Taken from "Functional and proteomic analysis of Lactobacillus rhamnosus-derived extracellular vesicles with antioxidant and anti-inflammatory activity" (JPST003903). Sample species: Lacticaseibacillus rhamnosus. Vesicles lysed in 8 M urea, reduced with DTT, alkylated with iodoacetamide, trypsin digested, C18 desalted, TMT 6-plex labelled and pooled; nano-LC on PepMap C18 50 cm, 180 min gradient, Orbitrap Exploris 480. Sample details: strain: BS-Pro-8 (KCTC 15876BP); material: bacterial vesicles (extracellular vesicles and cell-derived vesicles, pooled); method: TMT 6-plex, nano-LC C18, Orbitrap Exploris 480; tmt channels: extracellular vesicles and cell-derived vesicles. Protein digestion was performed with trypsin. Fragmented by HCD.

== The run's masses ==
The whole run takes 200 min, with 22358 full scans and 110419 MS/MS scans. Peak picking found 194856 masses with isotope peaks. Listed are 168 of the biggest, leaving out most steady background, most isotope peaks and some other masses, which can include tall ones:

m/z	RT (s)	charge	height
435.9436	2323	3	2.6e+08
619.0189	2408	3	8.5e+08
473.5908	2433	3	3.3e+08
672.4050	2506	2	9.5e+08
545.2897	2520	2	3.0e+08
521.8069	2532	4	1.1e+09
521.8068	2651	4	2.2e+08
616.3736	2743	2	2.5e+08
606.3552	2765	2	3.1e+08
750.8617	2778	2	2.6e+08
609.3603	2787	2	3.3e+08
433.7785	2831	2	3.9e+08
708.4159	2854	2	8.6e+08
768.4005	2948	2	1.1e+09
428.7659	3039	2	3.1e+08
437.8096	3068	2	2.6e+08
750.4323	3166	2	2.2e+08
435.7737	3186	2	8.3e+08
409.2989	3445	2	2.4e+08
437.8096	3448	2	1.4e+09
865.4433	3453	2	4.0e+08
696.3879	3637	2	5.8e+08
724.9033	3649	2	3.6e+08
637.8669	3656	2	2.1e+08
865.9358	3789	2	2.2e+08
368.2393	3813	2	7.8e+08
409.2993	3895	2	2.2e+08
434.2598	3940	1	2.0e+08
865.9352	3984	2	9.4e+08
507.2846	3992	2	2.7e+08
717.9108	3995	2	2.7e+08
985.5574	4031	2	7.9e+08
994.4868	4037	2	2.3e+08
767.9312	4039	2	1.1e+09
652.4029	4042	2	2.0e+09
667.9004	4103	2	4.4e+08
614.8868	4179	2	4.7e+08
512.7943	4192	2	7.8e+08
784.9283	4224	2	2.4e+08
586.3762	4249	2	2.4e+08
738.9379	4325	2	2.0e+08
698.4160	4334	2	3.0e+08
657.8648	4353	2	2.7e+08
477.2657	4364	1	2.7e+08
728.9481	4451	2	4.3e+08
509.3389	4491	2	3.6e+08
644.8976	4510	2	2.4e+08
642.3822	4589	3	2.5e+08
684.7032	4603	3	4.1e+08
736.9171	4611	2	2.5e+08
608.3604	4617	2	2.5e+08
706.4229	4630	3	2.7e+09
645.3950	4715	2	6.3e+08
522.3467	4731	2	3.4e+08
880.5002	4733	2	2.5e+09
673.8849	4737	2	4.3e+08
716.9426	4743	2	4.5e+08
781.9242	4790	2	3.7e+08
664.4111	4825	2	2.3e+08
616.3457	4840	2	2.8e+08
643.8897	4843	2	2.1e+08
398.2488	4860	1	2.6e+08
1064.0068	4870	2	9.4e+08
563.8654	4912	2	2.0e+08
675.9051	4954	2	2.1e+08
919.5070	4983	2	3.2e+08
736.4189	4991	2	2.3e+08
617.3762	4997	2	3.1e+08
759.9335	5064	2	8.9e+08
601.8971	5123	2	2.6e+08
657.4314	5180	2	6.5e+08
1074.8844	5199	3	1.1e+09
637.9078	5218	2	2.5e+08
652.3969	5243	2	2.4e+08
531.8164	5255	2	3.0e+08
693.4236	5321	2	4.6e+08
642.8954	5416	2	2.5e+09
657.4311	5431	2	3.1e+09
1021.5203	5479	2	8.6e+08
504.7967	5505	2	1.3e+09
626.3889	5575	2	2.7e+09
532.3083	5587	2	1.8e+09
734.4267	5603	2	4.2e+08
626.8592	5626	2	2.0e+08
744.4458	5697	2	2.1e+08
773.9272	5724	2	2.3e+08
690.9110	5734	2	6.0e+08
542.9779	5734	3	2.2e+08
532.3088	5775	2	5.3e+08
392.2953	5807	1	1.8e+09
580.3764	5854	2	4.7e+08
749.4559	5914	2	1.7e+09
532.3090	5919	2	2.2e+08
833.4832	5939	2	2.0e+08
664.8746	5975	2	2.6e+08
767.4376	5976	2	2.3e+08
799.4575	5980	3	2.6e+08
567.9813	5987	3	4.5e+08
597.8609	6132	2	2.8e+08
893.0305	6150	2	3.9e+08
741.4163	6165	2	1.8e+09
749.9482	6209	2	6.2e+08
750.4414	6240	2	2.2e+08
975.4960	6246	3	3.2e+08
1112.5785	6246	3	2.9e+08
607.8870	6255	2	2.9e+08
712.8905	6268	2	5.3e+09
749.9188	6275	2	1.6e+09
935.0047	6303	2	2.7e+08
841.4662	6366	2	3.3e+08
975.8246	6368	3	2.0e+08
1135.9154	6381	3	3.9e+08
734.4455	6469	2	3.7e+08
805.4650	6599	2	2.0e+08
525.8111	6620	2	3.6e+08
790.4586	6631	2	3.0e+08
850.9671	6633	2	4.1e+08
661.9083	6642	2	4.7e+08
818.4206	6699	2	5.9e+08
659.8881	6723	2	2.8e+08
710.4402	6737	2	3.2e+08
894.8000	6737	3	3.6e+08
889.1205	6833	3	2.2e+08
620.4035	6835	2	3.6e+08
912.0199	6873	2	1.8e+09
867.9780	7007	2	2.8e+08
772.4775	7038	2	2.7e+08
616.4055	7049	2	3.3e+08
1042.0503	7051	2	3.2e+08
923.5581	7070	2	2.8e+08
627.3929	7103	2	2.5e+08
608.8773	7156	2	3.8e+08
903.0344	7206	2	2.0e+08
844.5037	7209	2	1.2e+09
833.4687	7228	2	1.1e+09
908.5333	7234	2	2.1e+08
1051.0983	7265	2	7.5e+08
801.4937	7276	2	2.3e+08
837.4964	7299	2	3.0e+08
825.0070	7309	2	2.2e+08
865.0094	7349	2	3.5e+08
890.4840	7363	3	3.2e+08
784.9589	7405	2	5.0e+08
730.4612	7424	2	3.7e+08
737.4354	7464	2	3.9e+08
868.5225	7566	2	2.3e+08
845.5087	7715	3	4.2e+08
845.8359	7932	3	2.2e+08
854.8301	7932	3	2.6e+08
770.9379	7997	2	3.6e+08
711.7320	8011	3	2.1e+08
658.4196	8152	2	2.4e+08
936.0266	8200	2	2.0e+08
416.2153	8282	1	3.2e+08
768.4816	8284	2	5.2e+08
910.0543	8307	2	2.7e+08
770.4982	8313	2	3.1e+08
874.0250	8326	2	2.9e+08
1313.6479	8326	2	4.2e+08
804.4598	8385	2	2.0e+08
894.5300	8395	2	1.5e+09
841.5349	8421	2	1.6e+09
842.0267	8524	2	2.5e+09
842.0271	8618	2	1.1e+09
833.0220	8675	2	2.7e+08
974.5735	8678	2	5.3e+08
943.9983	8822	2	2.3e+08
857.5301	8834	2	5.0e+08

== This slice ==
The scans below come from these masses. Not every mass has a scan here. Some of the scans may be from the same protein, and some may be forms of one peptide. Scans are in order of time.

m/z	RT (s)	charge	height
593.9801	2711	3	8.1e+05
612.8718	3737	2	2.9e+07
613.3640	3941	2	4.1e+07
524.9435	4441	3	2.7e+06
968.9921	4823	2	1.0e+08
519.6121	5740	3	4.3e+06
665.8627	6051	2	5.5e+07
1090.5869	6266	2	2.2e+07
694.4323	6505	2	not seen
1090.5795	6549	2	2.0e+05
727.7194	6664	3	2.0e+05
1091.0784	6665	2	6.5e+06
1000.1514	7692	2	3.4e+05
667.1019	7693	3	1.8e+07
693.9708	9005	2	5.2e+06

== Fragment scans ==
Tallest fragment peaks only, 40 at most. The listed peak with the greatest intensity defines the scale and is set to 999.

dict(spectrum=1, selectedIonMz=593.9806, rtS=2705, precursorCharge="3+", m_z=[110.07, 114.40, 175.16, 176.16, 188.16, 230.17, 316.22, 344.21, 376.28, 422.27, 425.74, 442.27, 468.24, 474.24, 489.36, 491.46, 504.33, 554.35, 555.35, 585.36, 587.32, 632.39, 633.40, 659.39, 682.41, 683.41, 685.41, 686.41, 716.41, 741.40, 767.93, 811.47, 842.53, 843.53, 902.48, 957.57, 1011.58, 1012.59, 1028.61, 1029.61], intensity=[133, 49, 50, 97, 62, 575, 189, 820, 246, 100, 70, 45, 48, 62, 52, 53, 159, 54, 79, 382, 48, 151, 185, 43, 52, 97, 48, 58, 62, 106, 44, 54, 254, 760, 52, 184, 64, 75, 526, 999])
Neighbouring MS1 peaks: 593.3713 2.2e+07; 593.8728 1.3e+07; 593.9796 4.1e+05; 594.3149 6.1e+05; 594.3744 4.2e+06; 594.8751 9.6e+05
Matched peaks: [(376.28, "y1 +K(tmt)"), (659.39, "y4 +PGE"), (716.41, "y5 +G"), (902.48, "y7 +GE"), (474.24, "b2 +(tmt)-ED"), (587.32, "b3 +L"), (741.40, "b5 +PG"), (468.24, "b7(2+) +HG"), (110.07, "imm H"), (230.17, "whole tag")]
Proposed peptide: (tmt)-EDLPGHGEGPGEK(tmt)
Est. probability: 0.90

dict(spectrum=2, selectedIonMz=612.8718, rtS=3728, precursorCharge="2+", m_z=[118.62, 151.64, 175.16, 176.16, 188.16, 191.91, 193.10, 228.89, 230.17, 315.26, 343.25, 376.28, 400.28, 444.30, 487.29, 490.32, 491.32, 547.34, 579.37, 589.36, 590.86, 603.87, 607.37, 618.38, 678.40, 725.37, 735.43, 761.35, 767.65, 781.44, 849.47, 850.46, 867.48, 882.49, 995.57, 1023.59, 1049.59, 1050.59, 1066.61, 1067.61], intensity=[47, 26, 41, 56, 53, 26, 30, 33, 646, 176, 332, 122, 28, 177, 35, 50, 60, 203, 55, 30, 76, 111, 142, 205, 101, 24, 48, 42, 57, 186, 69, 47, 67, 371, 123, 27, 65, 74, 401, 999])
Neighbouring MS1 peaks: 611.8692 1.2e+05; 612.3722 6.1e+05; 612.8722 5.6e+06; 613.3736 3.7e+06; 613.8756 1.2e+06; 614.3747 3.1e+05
Matched peaks: [(376.28, "y1 +K(tmt)"), (490.32, "y2 +N"), (547.34, "y3 +G"), (618.38, "y4 +A"), (781.44, "y5 +Y"), (882.49, "y6 +T"), (343.25, "b1 +(tmt)-L"), (444.30, "b2 +T"), (607.37, "b3 +Y"), (678.40, "b4 +A"), (735.43, "b5 +G"), (849.47, "b6 +N"), (589.36, "b3-18"), (315.26, "a1"), (579.37, "a3"), (603.87, "precursor-18(2+)"), (230.17, "whole tag")]
Proposed peptide: (tmt)-LTYAGNK(tmt)
Est. probability: 0.99

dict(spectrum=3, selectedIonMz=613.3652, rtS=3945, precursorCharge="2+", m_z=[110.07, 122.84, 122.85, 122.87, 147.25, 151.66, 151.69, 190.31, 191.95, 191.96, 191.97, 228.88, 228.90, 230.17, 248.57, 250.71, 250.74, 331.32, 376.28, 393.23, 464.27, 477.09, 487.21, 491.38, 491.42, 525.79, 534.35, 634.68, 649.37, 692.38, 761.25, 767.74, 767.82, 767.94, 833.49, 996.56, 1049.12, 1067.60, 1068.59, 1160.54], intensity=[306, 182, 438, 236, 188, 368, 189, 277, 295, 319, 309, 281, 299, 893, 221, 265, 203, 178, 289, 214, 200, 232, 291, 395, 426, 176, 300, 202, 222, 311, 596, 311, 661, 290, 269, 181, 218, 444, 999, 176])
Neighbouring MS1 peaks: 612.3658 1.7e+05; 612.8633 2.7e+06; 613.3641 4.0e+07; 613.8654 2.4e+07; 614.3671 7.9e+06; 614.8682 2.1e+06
Matched peaks: [(376.28, "y1 +K(tmt)"), (534.35, "y3 +AS"), (649.37, "y4 +D"), (833.49, "y6 +AI"), (393.23, "b1 +(tmt)-Y"), (464.27, "b2 +A"), (692.38, "b4 +ID"), (230.17, "whole tag")]
Proposed peptide: (tmt)-YAIDASK(tmt)
Est. probability: 0.90

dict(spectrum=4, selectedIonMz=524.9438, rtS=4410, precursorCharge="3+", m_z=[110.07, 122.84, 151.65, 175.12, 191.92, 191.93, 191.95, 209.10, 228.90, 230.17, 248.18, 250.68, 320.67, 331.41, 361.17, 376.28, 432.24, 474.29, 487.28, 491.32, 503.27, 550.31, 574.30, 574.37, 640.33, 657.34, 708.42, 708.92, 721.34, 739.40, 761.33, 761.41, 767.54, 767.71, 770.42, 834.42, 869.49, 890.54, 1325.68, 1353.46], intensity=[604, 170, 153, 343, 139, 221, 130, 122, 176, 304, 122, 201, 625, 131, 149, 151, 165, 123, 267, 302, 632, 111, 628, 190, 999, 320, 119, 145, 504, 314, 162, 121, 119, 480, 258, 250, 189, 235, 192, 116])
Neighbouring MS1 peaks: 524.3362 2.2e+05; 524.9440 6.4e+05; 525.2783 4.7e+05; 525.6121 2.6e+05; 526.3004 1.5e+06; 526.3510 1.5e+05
Matched peaks: [(175.12, "y1 +R"), (432.24, "y3 +WA"), (503.27, "y4 +A"), (640.33, "y5 +H"), (320.67, "y5(2+)"), (739.40, "y6 +V"), (574.30, "b4"), (721.34, "b5 +M(ox)"), (834.42, "b6 +L"), (657.34, "b5-64"), (770.42, "b6-64"), (869.49, "b7-64"), (209.10, "internal HA"), (110.07, "imm H"), (230.17, "whole tag")]
Proposed peptide: (tmt)-AASDM(ox)LVHAWAR
Est. probability: 0.99

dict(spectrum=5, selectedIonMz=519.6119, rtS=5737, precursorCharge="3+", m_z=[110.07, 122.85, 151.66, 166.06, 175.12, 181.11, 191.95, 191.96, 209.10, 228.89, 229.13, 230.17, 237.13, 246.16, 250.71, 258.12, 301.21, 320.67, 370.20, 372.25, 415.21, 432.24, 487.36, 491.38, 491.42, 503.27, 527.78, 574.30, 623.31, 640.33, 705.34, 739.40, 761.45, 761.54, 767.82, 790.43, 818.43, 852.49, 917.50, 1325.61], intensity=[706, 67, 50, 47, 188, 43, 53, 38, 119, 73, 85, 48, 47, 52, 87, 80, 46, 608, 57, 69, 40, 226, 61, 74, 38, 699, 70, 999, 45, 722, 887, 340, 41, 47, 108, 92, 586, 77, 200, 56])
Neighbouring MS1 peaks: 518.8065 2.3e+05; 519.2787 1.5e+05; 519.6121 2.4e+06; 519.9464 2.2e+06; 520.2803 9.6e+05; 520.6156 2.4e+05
Against scan 4, this peptide measures about 16.00 Da lighter. Shared peaks include scan 4's b4, y1, y3, y4, y5, y5(2+) and y6. Moved by the same mass: that scan's b5 to 705.34, b6 to 818.43.
Matched peaks: [(175.12, "y1 +R"), (246.16, "y2 +A"), (432.24, "y3 +W"), (503.27, "y4 +A"), (640.33, "y5 +H"), (320.67, "y5(2+)"), (739.40, "y6 +V"), (370.20, "y6(2+)"), (852.49, "y7 +L"), (301.21, "b1 +(tmt)-A"), (372.25, "b2 +A"), (574.30, "b4 +SD"), (705.34, "b5 +M"), (818.43, "b6 +L"), (917.50, "b7 +V"), (527.78, "b8(2+) +H"), (229.13, "y2-17"), (415.21, "y3-17"), (623.31, "y5-17"), (790.43, "a6"), (181.11, "internal HA-28"), (209.10, "internal HA"), (237.13, "internal VH"), (258.12, "internal AW"), (110.07, "imm H"), (230.17, "whole tag")]
Proposed peptide: (tmt)-AASDMLVHAWAR
Est. probability: 0.99

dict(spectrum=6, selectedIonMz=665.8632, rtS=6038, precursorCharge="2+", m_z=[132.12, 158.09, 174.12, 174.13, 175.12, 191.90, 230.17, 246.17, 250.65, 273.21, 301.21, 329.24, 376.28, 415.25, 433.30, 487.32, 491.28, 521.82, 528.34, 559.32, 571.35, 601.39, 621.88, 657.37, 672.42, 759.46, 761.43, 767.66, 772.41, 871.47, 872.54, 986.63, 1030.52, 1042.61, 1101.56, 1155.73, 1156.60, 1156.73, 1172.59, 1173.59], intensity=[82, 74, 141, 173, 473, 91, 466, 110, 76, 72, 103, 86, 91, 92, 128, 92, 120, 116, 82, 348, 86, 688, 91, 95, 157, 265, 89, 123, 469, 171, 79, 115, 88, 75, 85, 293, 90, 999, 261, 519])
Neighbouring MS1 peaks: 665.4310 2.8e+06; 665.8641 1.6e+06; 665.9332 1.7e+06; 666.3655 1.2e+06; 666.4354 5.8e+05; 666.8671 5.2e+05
Matched peaks: [(175.12, "y1 +R"), (559.32, "y5"), (1030.52, "y9"), (301.21, "b1 +(tmt)-A"), (415.25, "b2 +N"), (528.34, "b3 +I"), (657.37, "b4 +E"), (772.41, "b5 +D"), (871.47, "b6 +V"), (1156.60, "b9 +LGD"), (158.09, "y1-17"), (273.21, "a1"), (230.17, "whole tag")]
Proposed peptide: (tmt)-ANIEDVLGDR
Est. probability: 0.99

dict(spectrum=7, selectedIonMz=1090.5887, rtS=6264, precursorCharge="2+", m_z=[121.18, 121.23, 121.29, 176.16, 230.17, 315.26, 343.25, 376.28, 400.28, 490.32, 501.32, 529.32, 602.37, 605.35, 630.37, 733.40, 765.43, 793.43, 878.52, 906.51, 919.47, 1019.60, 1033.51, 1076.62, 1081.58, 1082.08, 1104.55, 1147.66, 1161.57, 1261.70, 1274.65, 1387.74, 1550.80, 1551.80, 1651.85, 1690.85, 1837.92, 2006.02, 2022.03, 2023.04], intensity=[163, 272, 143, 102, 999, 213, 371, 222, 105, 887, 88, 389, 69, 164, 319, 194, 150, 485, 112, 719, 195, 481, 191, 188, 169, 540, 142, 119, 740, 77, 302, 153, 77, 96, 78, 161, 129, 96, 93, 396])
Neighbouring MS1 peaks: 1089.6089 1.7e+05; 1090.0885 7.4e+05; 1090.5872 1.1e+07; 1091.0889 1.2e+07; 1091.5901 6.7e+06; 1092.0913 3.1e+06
Matched peaks: [(376.28, "y1 +K(tmt)"), (490.32, "y2 +N"), (605.35, "y3 +D"), (733.40, "y4 +Q"), (919.47, "y6 +GE"), (1033.51, "y7 +N"), (1104.55, "y8 +A"), (1161.57, "y9 +G"), (1274.65, "y10 +I"), (1387.74, "y11 +L"), (1550.80, "y12 +Y"), (1651.85, "y13 +T"), (1837.92, "y15 +GE"), (343.25, "b1 +(tmt)-I"), (400.28, "b2 +G"), (529.32, "b3 +E"), (630.37, "b4 +T"), (793.43, "b5 +Y"), (906.51, "b6 +L"), (1019.60, "b7 +I"), (1076.62, "b8 +G"), (1147.66, "b9 +A"), (1261.70, "b10 +N"), (1690.85, "b14"), (315.26, "a1"), (501.32, "a3"), (602.37, "a4"), (765.43, "a5"), (878.52, "a6"), (1081.58, "precursor-18(2+)"), (1082.08, "precursor-17(2+)"), (230.17, "whole tag"), (1551.80, "y12 M+1")]
Proposed peptide: (tmt)-IGETYLIGANGEQDNK(tmt)
Est. probability: 0.99

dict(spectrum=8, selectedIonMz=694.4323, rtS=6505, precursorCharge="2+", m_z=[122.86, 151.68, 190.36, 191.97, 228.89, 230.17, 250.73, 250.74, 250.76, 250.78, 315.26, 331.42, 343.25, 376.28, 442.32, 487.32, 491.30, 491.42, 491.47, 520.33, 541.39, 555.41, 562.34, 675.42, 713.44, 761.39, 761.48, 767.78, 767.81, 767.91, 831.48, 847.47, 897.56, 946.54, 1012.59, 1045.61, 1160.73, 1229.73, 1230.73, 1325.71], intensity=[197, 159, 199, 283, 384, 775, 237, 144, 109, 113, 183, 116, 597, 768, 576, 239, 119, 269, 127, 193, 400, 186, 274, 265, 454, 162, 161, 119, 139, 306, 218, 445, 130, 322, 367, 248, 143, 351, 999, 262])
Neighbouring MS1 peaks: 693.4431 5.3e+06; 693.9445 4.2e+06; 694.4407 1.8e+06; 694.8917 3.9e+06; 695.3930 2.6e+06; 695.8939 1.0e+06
Matched peaks: [(376.28, "y1 +K(tmt)"), (491.30, "y2 +D"), (562.34, "y3 +A"), (675.42, "y4 +I"), (847.47, "y6 +GD"), (946.54, "y7 +V"), (1045.61, "y8 +V"), (343.25, "b1 +(tmt)-L"), (442.32, "b2 +V"), (541.39, "b3 +V"), (713.44, "b5 +GD"), (897.56, "b7 +IA"), (1012.59, "b8 +D"), (315.26, "a1"), (230.17, "whole tag")]
Proposed peptide: (tmt)-LVVGDIADK(tmt)
Est. probability: 0.99

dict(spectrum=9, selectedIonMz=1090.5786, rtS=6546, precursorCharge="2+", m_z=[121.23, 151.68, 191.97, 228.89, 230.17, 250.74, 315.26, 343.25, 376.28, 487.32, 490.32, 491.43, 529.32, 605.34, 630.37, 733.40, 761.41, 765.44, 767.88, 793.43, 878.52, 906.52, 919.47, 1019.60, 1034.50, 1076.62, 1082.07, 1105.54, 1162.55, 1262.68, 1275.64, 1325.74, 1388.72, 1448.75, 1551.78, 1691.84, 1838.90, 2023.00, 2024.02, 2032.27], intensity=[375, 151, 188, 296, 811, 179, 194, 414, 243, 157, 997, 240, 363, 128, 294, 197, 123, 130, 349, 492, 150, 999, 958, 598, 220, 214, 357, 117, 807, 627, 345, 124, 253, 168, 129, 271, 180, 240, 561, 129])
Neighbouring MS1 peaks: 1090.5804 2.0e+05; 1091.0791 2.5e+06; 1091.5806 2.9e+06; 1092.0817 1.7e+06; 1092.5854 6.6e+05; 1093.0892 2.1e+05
The same precursor as scan 7, but 5 min later. Shared peaks include scan 7's b6, b7, b8, y1, y2, y3, y4 and y6.
Matched peaks: [(376.28, "y1 +K(tmt)"), (490.32, "y2 +N"), (605.34, "y3 +D"), (733.40, "y4 +Q"), (919.47, "y6 +GE"), (343.25, "b1 +(tmt)-I"), (529.32, "b3 +GE"), (630.37, "b4 +T"), (793.43, "b5 +Y"), (906.52, "b6 +L"), (1019.60, "b7 +I"), (1076.62, "b8 +G"), (315.26, "a1"), (765.44, "a5"), (878.52, "a6"), (1082.07, "precursor-17(2+)"), (230.17, "whole tag")]
Proposed peptide: (tmt)-IGETYLIGANGEQDNK(tmt)
Est. probability: 0.90

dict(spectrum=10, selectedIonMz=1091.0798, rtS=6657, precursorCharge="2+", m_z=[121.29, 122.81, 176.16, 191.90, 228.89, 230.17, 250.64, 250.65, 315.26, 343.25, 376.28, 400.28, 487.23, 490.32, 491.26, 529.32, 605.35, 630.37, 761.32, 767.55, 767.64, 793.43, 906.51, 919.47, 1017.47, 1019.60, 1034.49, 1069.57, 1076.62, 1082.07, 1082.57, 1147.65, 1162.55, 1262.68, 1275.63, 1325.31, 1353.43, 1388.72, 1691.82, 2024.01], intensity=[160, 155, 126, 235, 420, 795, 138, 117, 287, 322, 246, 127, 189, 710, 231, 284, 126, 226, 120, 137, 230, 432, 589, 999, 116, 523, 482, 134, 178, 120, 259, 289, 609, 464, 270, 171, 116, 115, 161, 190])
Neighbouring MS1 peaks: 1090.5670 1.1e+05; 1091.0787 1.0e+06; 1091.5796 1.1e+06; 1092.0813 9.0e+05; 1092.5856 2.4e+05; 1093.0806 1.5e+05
Relative to scan 7, this peptide measures about 0.98 Da heavier. The peaks in common include scan 7's b6, b7, b8, b9, y1, y2, y3 and y6. Moved by the same mass: scan 7's b10 to 1262.68, b14 to 1691.82, y7 to 1034.49, y9 to 1162.55, y10 to 1275.63.
Matched peaks: [(376.28, "y1 +K(tmt)"), (490.32, "y2 +N"), (605.35, "y3 +D"), (919.47, "y6 +GEQ"), (1034.49, "y7 +N(deam)"), (1162.55, "y9 +GA"), (1275.63, "y10 +I"), (1388.72, "y11 +L"), (343.25, "b1 +(tmt)-I"), (400.28, "b2 +G"), (529.32, "b3 +E"), (630.37, "b4 +T"), (793.43, "b5 +Y"), (906.51, "b6 +L"), (1019.60, "b7 +I"), (1076.62, "b8 +G"), (1147.65, "b9 +A"), (1262.68, "b10 +N(deam)"), (1691.82, "b14"), (1017.47, "y7-17"), (315.26, "a1"), (1082.07, "precursor-18(2+)"), (1082.57, "precursor-17(2+)"), (230.17, "whole tag")]
Proposed peptide: (tmt)-IGETYLIGAN(deam)GEQDNK(tmt)
Est. probability: 0.99

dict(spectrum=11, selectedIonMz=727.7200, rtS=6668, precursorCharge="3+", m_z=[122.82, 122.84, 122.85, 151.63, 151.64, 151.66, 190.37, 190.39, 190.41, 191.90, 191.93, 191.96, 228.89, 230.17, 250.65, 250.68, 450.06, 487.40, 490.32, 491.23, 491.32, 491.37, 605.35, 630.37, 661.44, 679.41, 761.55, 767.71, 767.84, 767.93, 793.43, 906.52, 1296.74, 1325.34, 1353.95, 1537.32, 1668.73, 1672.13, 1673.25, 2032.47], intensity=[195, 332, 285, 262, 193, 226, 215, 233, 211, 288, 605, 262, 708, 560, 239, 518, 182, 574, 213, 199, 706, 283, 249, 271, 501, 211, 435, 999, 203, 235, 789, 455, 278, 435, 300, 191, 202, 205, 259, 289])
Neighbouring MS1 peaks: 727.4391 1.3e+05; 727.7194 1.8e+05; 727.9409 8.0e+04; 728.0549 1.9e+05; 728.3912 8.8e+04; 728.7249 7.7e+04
The same neutral mass as scan 10, in a different charge state and at about the same time. Recurring here: that scan's b4, b5, b6, y2 and y3.
Matched peaks: [(490.32, "y2 +NK(tmt)"), (605.35, "y3 +D"), (630.37, "b4"), (793.43, "b5 +Y"), (906.52, "b6 +L"), (230.17, "whole tag")]
Proposed peptide: (tmt)-IGETYLIGAN(deam)GEQDNK(tmt)
Est. probability: 0.60

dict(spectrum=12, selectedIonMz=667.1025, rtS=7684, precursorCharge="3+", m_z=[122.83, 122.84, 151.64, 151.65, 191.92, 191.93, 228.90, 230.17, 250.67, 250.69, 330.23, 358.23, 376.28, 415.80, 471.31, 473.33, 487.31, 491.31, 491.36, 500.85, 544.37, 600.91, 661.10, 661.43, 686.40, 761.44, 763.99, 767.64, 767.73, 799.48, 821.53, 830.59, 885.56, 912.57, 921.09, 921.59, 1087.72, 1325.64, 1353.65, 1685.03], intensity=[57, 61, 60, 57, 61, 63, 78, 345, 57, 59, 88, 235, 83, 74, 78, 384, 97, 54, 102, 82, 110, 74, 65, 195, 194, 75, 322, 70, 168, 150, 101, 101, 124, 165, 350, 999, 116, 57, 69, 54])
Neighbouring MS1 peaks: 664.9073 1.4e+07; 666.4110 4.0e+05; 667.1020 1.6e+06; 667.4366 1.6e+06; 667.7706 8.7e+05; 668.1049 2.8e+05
Matched peaks: [(376.28, "y1 +K(tmt)"), (473.33, "y2 +P"), (830.59, "y3 +K(tmt)"), (415.80, "y3(2+)"), (500.85, "y5(2+) +GI"), (1087.72, "y6 +S"), (544.37, "y6(2+)"), (600.91, "y7(2+) +L"), (821.53, "y11(2+)"), (358.23, "b1 +(tmt)-Q"), (471.31, "b2 +I"), (686.40, "b4 +TN"), (799.48, "b5 +I"), (912.57, "b6 +L"), (763.99, "b10(2+)"), (330.23, "a1"), (661.10, "precursor-18(3+)"), (661.43, "precursor-17(3+)"), (230.17, "whole tag")]
Proposed peptide: (tmt)-QITNILSGIK(tmt)PK(tmt)
Est. probability: 0.99

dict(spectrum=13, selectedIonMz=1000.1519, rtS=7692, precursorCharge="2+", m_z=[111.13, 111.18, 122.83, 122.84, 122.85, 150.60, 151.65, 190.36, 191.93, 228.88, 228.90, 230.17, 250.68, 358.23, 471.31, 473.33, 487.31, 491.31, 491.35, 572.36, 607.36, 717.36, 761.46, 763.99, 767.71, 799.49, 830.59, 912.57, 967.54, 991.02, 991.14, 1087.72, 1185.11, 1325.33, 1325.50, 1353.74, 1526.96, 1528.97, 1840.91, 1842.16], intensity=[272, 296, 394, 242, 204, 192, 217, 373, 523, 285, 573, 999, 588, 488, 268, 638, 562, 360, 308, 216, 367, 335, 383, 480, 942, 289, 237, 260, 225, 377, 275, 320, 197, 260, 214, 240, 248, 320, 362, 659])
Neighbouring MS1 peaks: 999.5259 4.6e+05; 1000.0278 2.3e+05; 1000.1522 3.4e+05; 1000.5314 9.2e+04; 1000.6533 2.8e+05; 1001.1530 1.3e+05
The same neutral mass as scan 12, at another charge and at about the same time. The peaks in common include that scan's b1, b2, b5, b6, b10(2+), y2, y3 and y6.
Matched peaks: [(473.33, "y2 +PK(tmt)"), (830.59, "y3 +K(tmt)"), (1087.72, "y6 +SGI"), (1528.97, "y10"), (358.23, "b1 +(tmt)-Q"), (471.31, "b2 +I"), (572.36, "b3 +T"), (799.49, "b5 +NI"), (912.57, "b6 +L"), (1526.96, "b10"), (763.99, "b10(2+)"), (991.14, "precursor-18(2+)"), (230.17, "whole tag")]
Proposed peptide: (tmt)-QITNILSGIK(tmt)PK(tmt)
Est. probability: 0.99

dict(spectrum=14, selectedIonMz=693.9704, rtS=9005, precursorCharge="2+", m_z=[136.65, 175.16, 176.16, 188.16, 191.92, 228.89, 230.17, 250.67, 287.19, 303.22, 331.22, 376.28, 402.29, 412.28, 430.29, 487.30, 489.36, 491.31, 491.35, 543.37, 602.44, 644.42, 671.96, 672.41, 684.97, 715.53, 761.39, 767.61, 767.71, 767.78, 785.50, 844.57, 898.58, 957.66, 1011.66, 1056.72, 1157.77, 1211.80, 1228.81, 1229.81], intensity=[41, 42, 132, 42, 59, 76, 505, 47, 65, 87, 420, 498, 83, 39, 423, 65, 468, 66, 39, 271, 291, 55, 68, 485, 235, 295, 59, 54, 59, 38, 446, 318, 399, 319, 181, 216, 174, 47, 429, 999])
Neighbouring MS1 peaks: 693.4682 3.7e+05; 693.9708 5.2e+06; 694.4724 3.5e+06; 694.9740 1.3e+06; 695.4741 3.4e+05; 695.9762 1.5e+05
Matched peaks: [(376.28, "y1 +K(tmt)"), (489.36, "y2 +L"), (602.44, "y3 +I"), (715.53, "y4 +L"), (844.57, "y5 +E"), (957.66, "y6 +L"), (1056.72, "y7 +V"), (331.22, "b1 +(tmt)-T"), (430.29, "b2 +V"), (543.37, "b3 +L"), (672.41, "b4 +E"), (785.50, "b5 +L"), (898.58, "b6 +I"), (1011.66, "b7 +L"), (412.28, "b2-18"), (303.22, "a1"), (402.29, "a2"), (644.42, "a4"), (684.97, "precursor-18(2+)"), (230.17, "whole tag")]
Proposed peptide: (tmt)-TVLELILK(tmt)
Est. probability: 0.99

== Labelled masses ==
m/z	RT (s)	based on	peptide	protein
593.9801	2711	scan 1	(tmt)-EDLPGHGEGPGEK(tmt)	rmlB
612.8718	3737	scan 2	(tmt)-LTYAGNK(tmt)	rmlB
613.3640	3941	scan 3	(tmt)-YAIDASK(tmt)	rmlB
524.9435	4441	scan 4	(tmt)-AASDM(ox)LVHAWAR	rmlB
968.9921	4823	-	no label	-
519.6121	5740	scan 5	(tmt)-AASDMLVHAWAR	rmlB
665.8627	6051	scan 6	(tmt)-ANIEDVLGDR	rmlB
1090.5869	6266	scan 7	(tmt)-IGETYLIGANGEQDNK(tmt)	rmlB
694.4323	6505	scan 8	(tmt)-LVVGDIADK(tmt)	rmlB
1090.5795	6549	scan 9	(tmt)-IGETYLIGANGEQDNK(tmt)	rmlB
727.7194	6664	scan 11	(tmt)-IGETYLIGAN(deam)GEQDNK(tmt) (uncertain)	rmlB, if the peptide is right
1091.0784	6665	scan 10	(tmt)-IGETYLIGAN(deam)GEQDNK(tmt)	rmlB
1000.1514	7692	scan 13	(tmt)-QITNILSGIK(tmt)PK(tmt)	rmlB
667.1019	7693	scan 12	(tmt)-QITNILSGIK(tmt)PK(tmt)	rmlB
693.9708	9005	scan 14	(tmt)-TVLELILK(tmt)	rmlB

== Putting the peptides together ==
- Scans 1, 2, 3, 4, 5, 6, 7, 8, 9, 10, 12, 13 and 14: 9 peptides of dTDP-glucose 4,6-dehydratase (rmlB, Q58Z33). These scans cover residues 35-51, 54-62, 132-144, 162-173, 201-212, 242-265 and 287-293 of its 341 residues. Scan 11 may belong here too.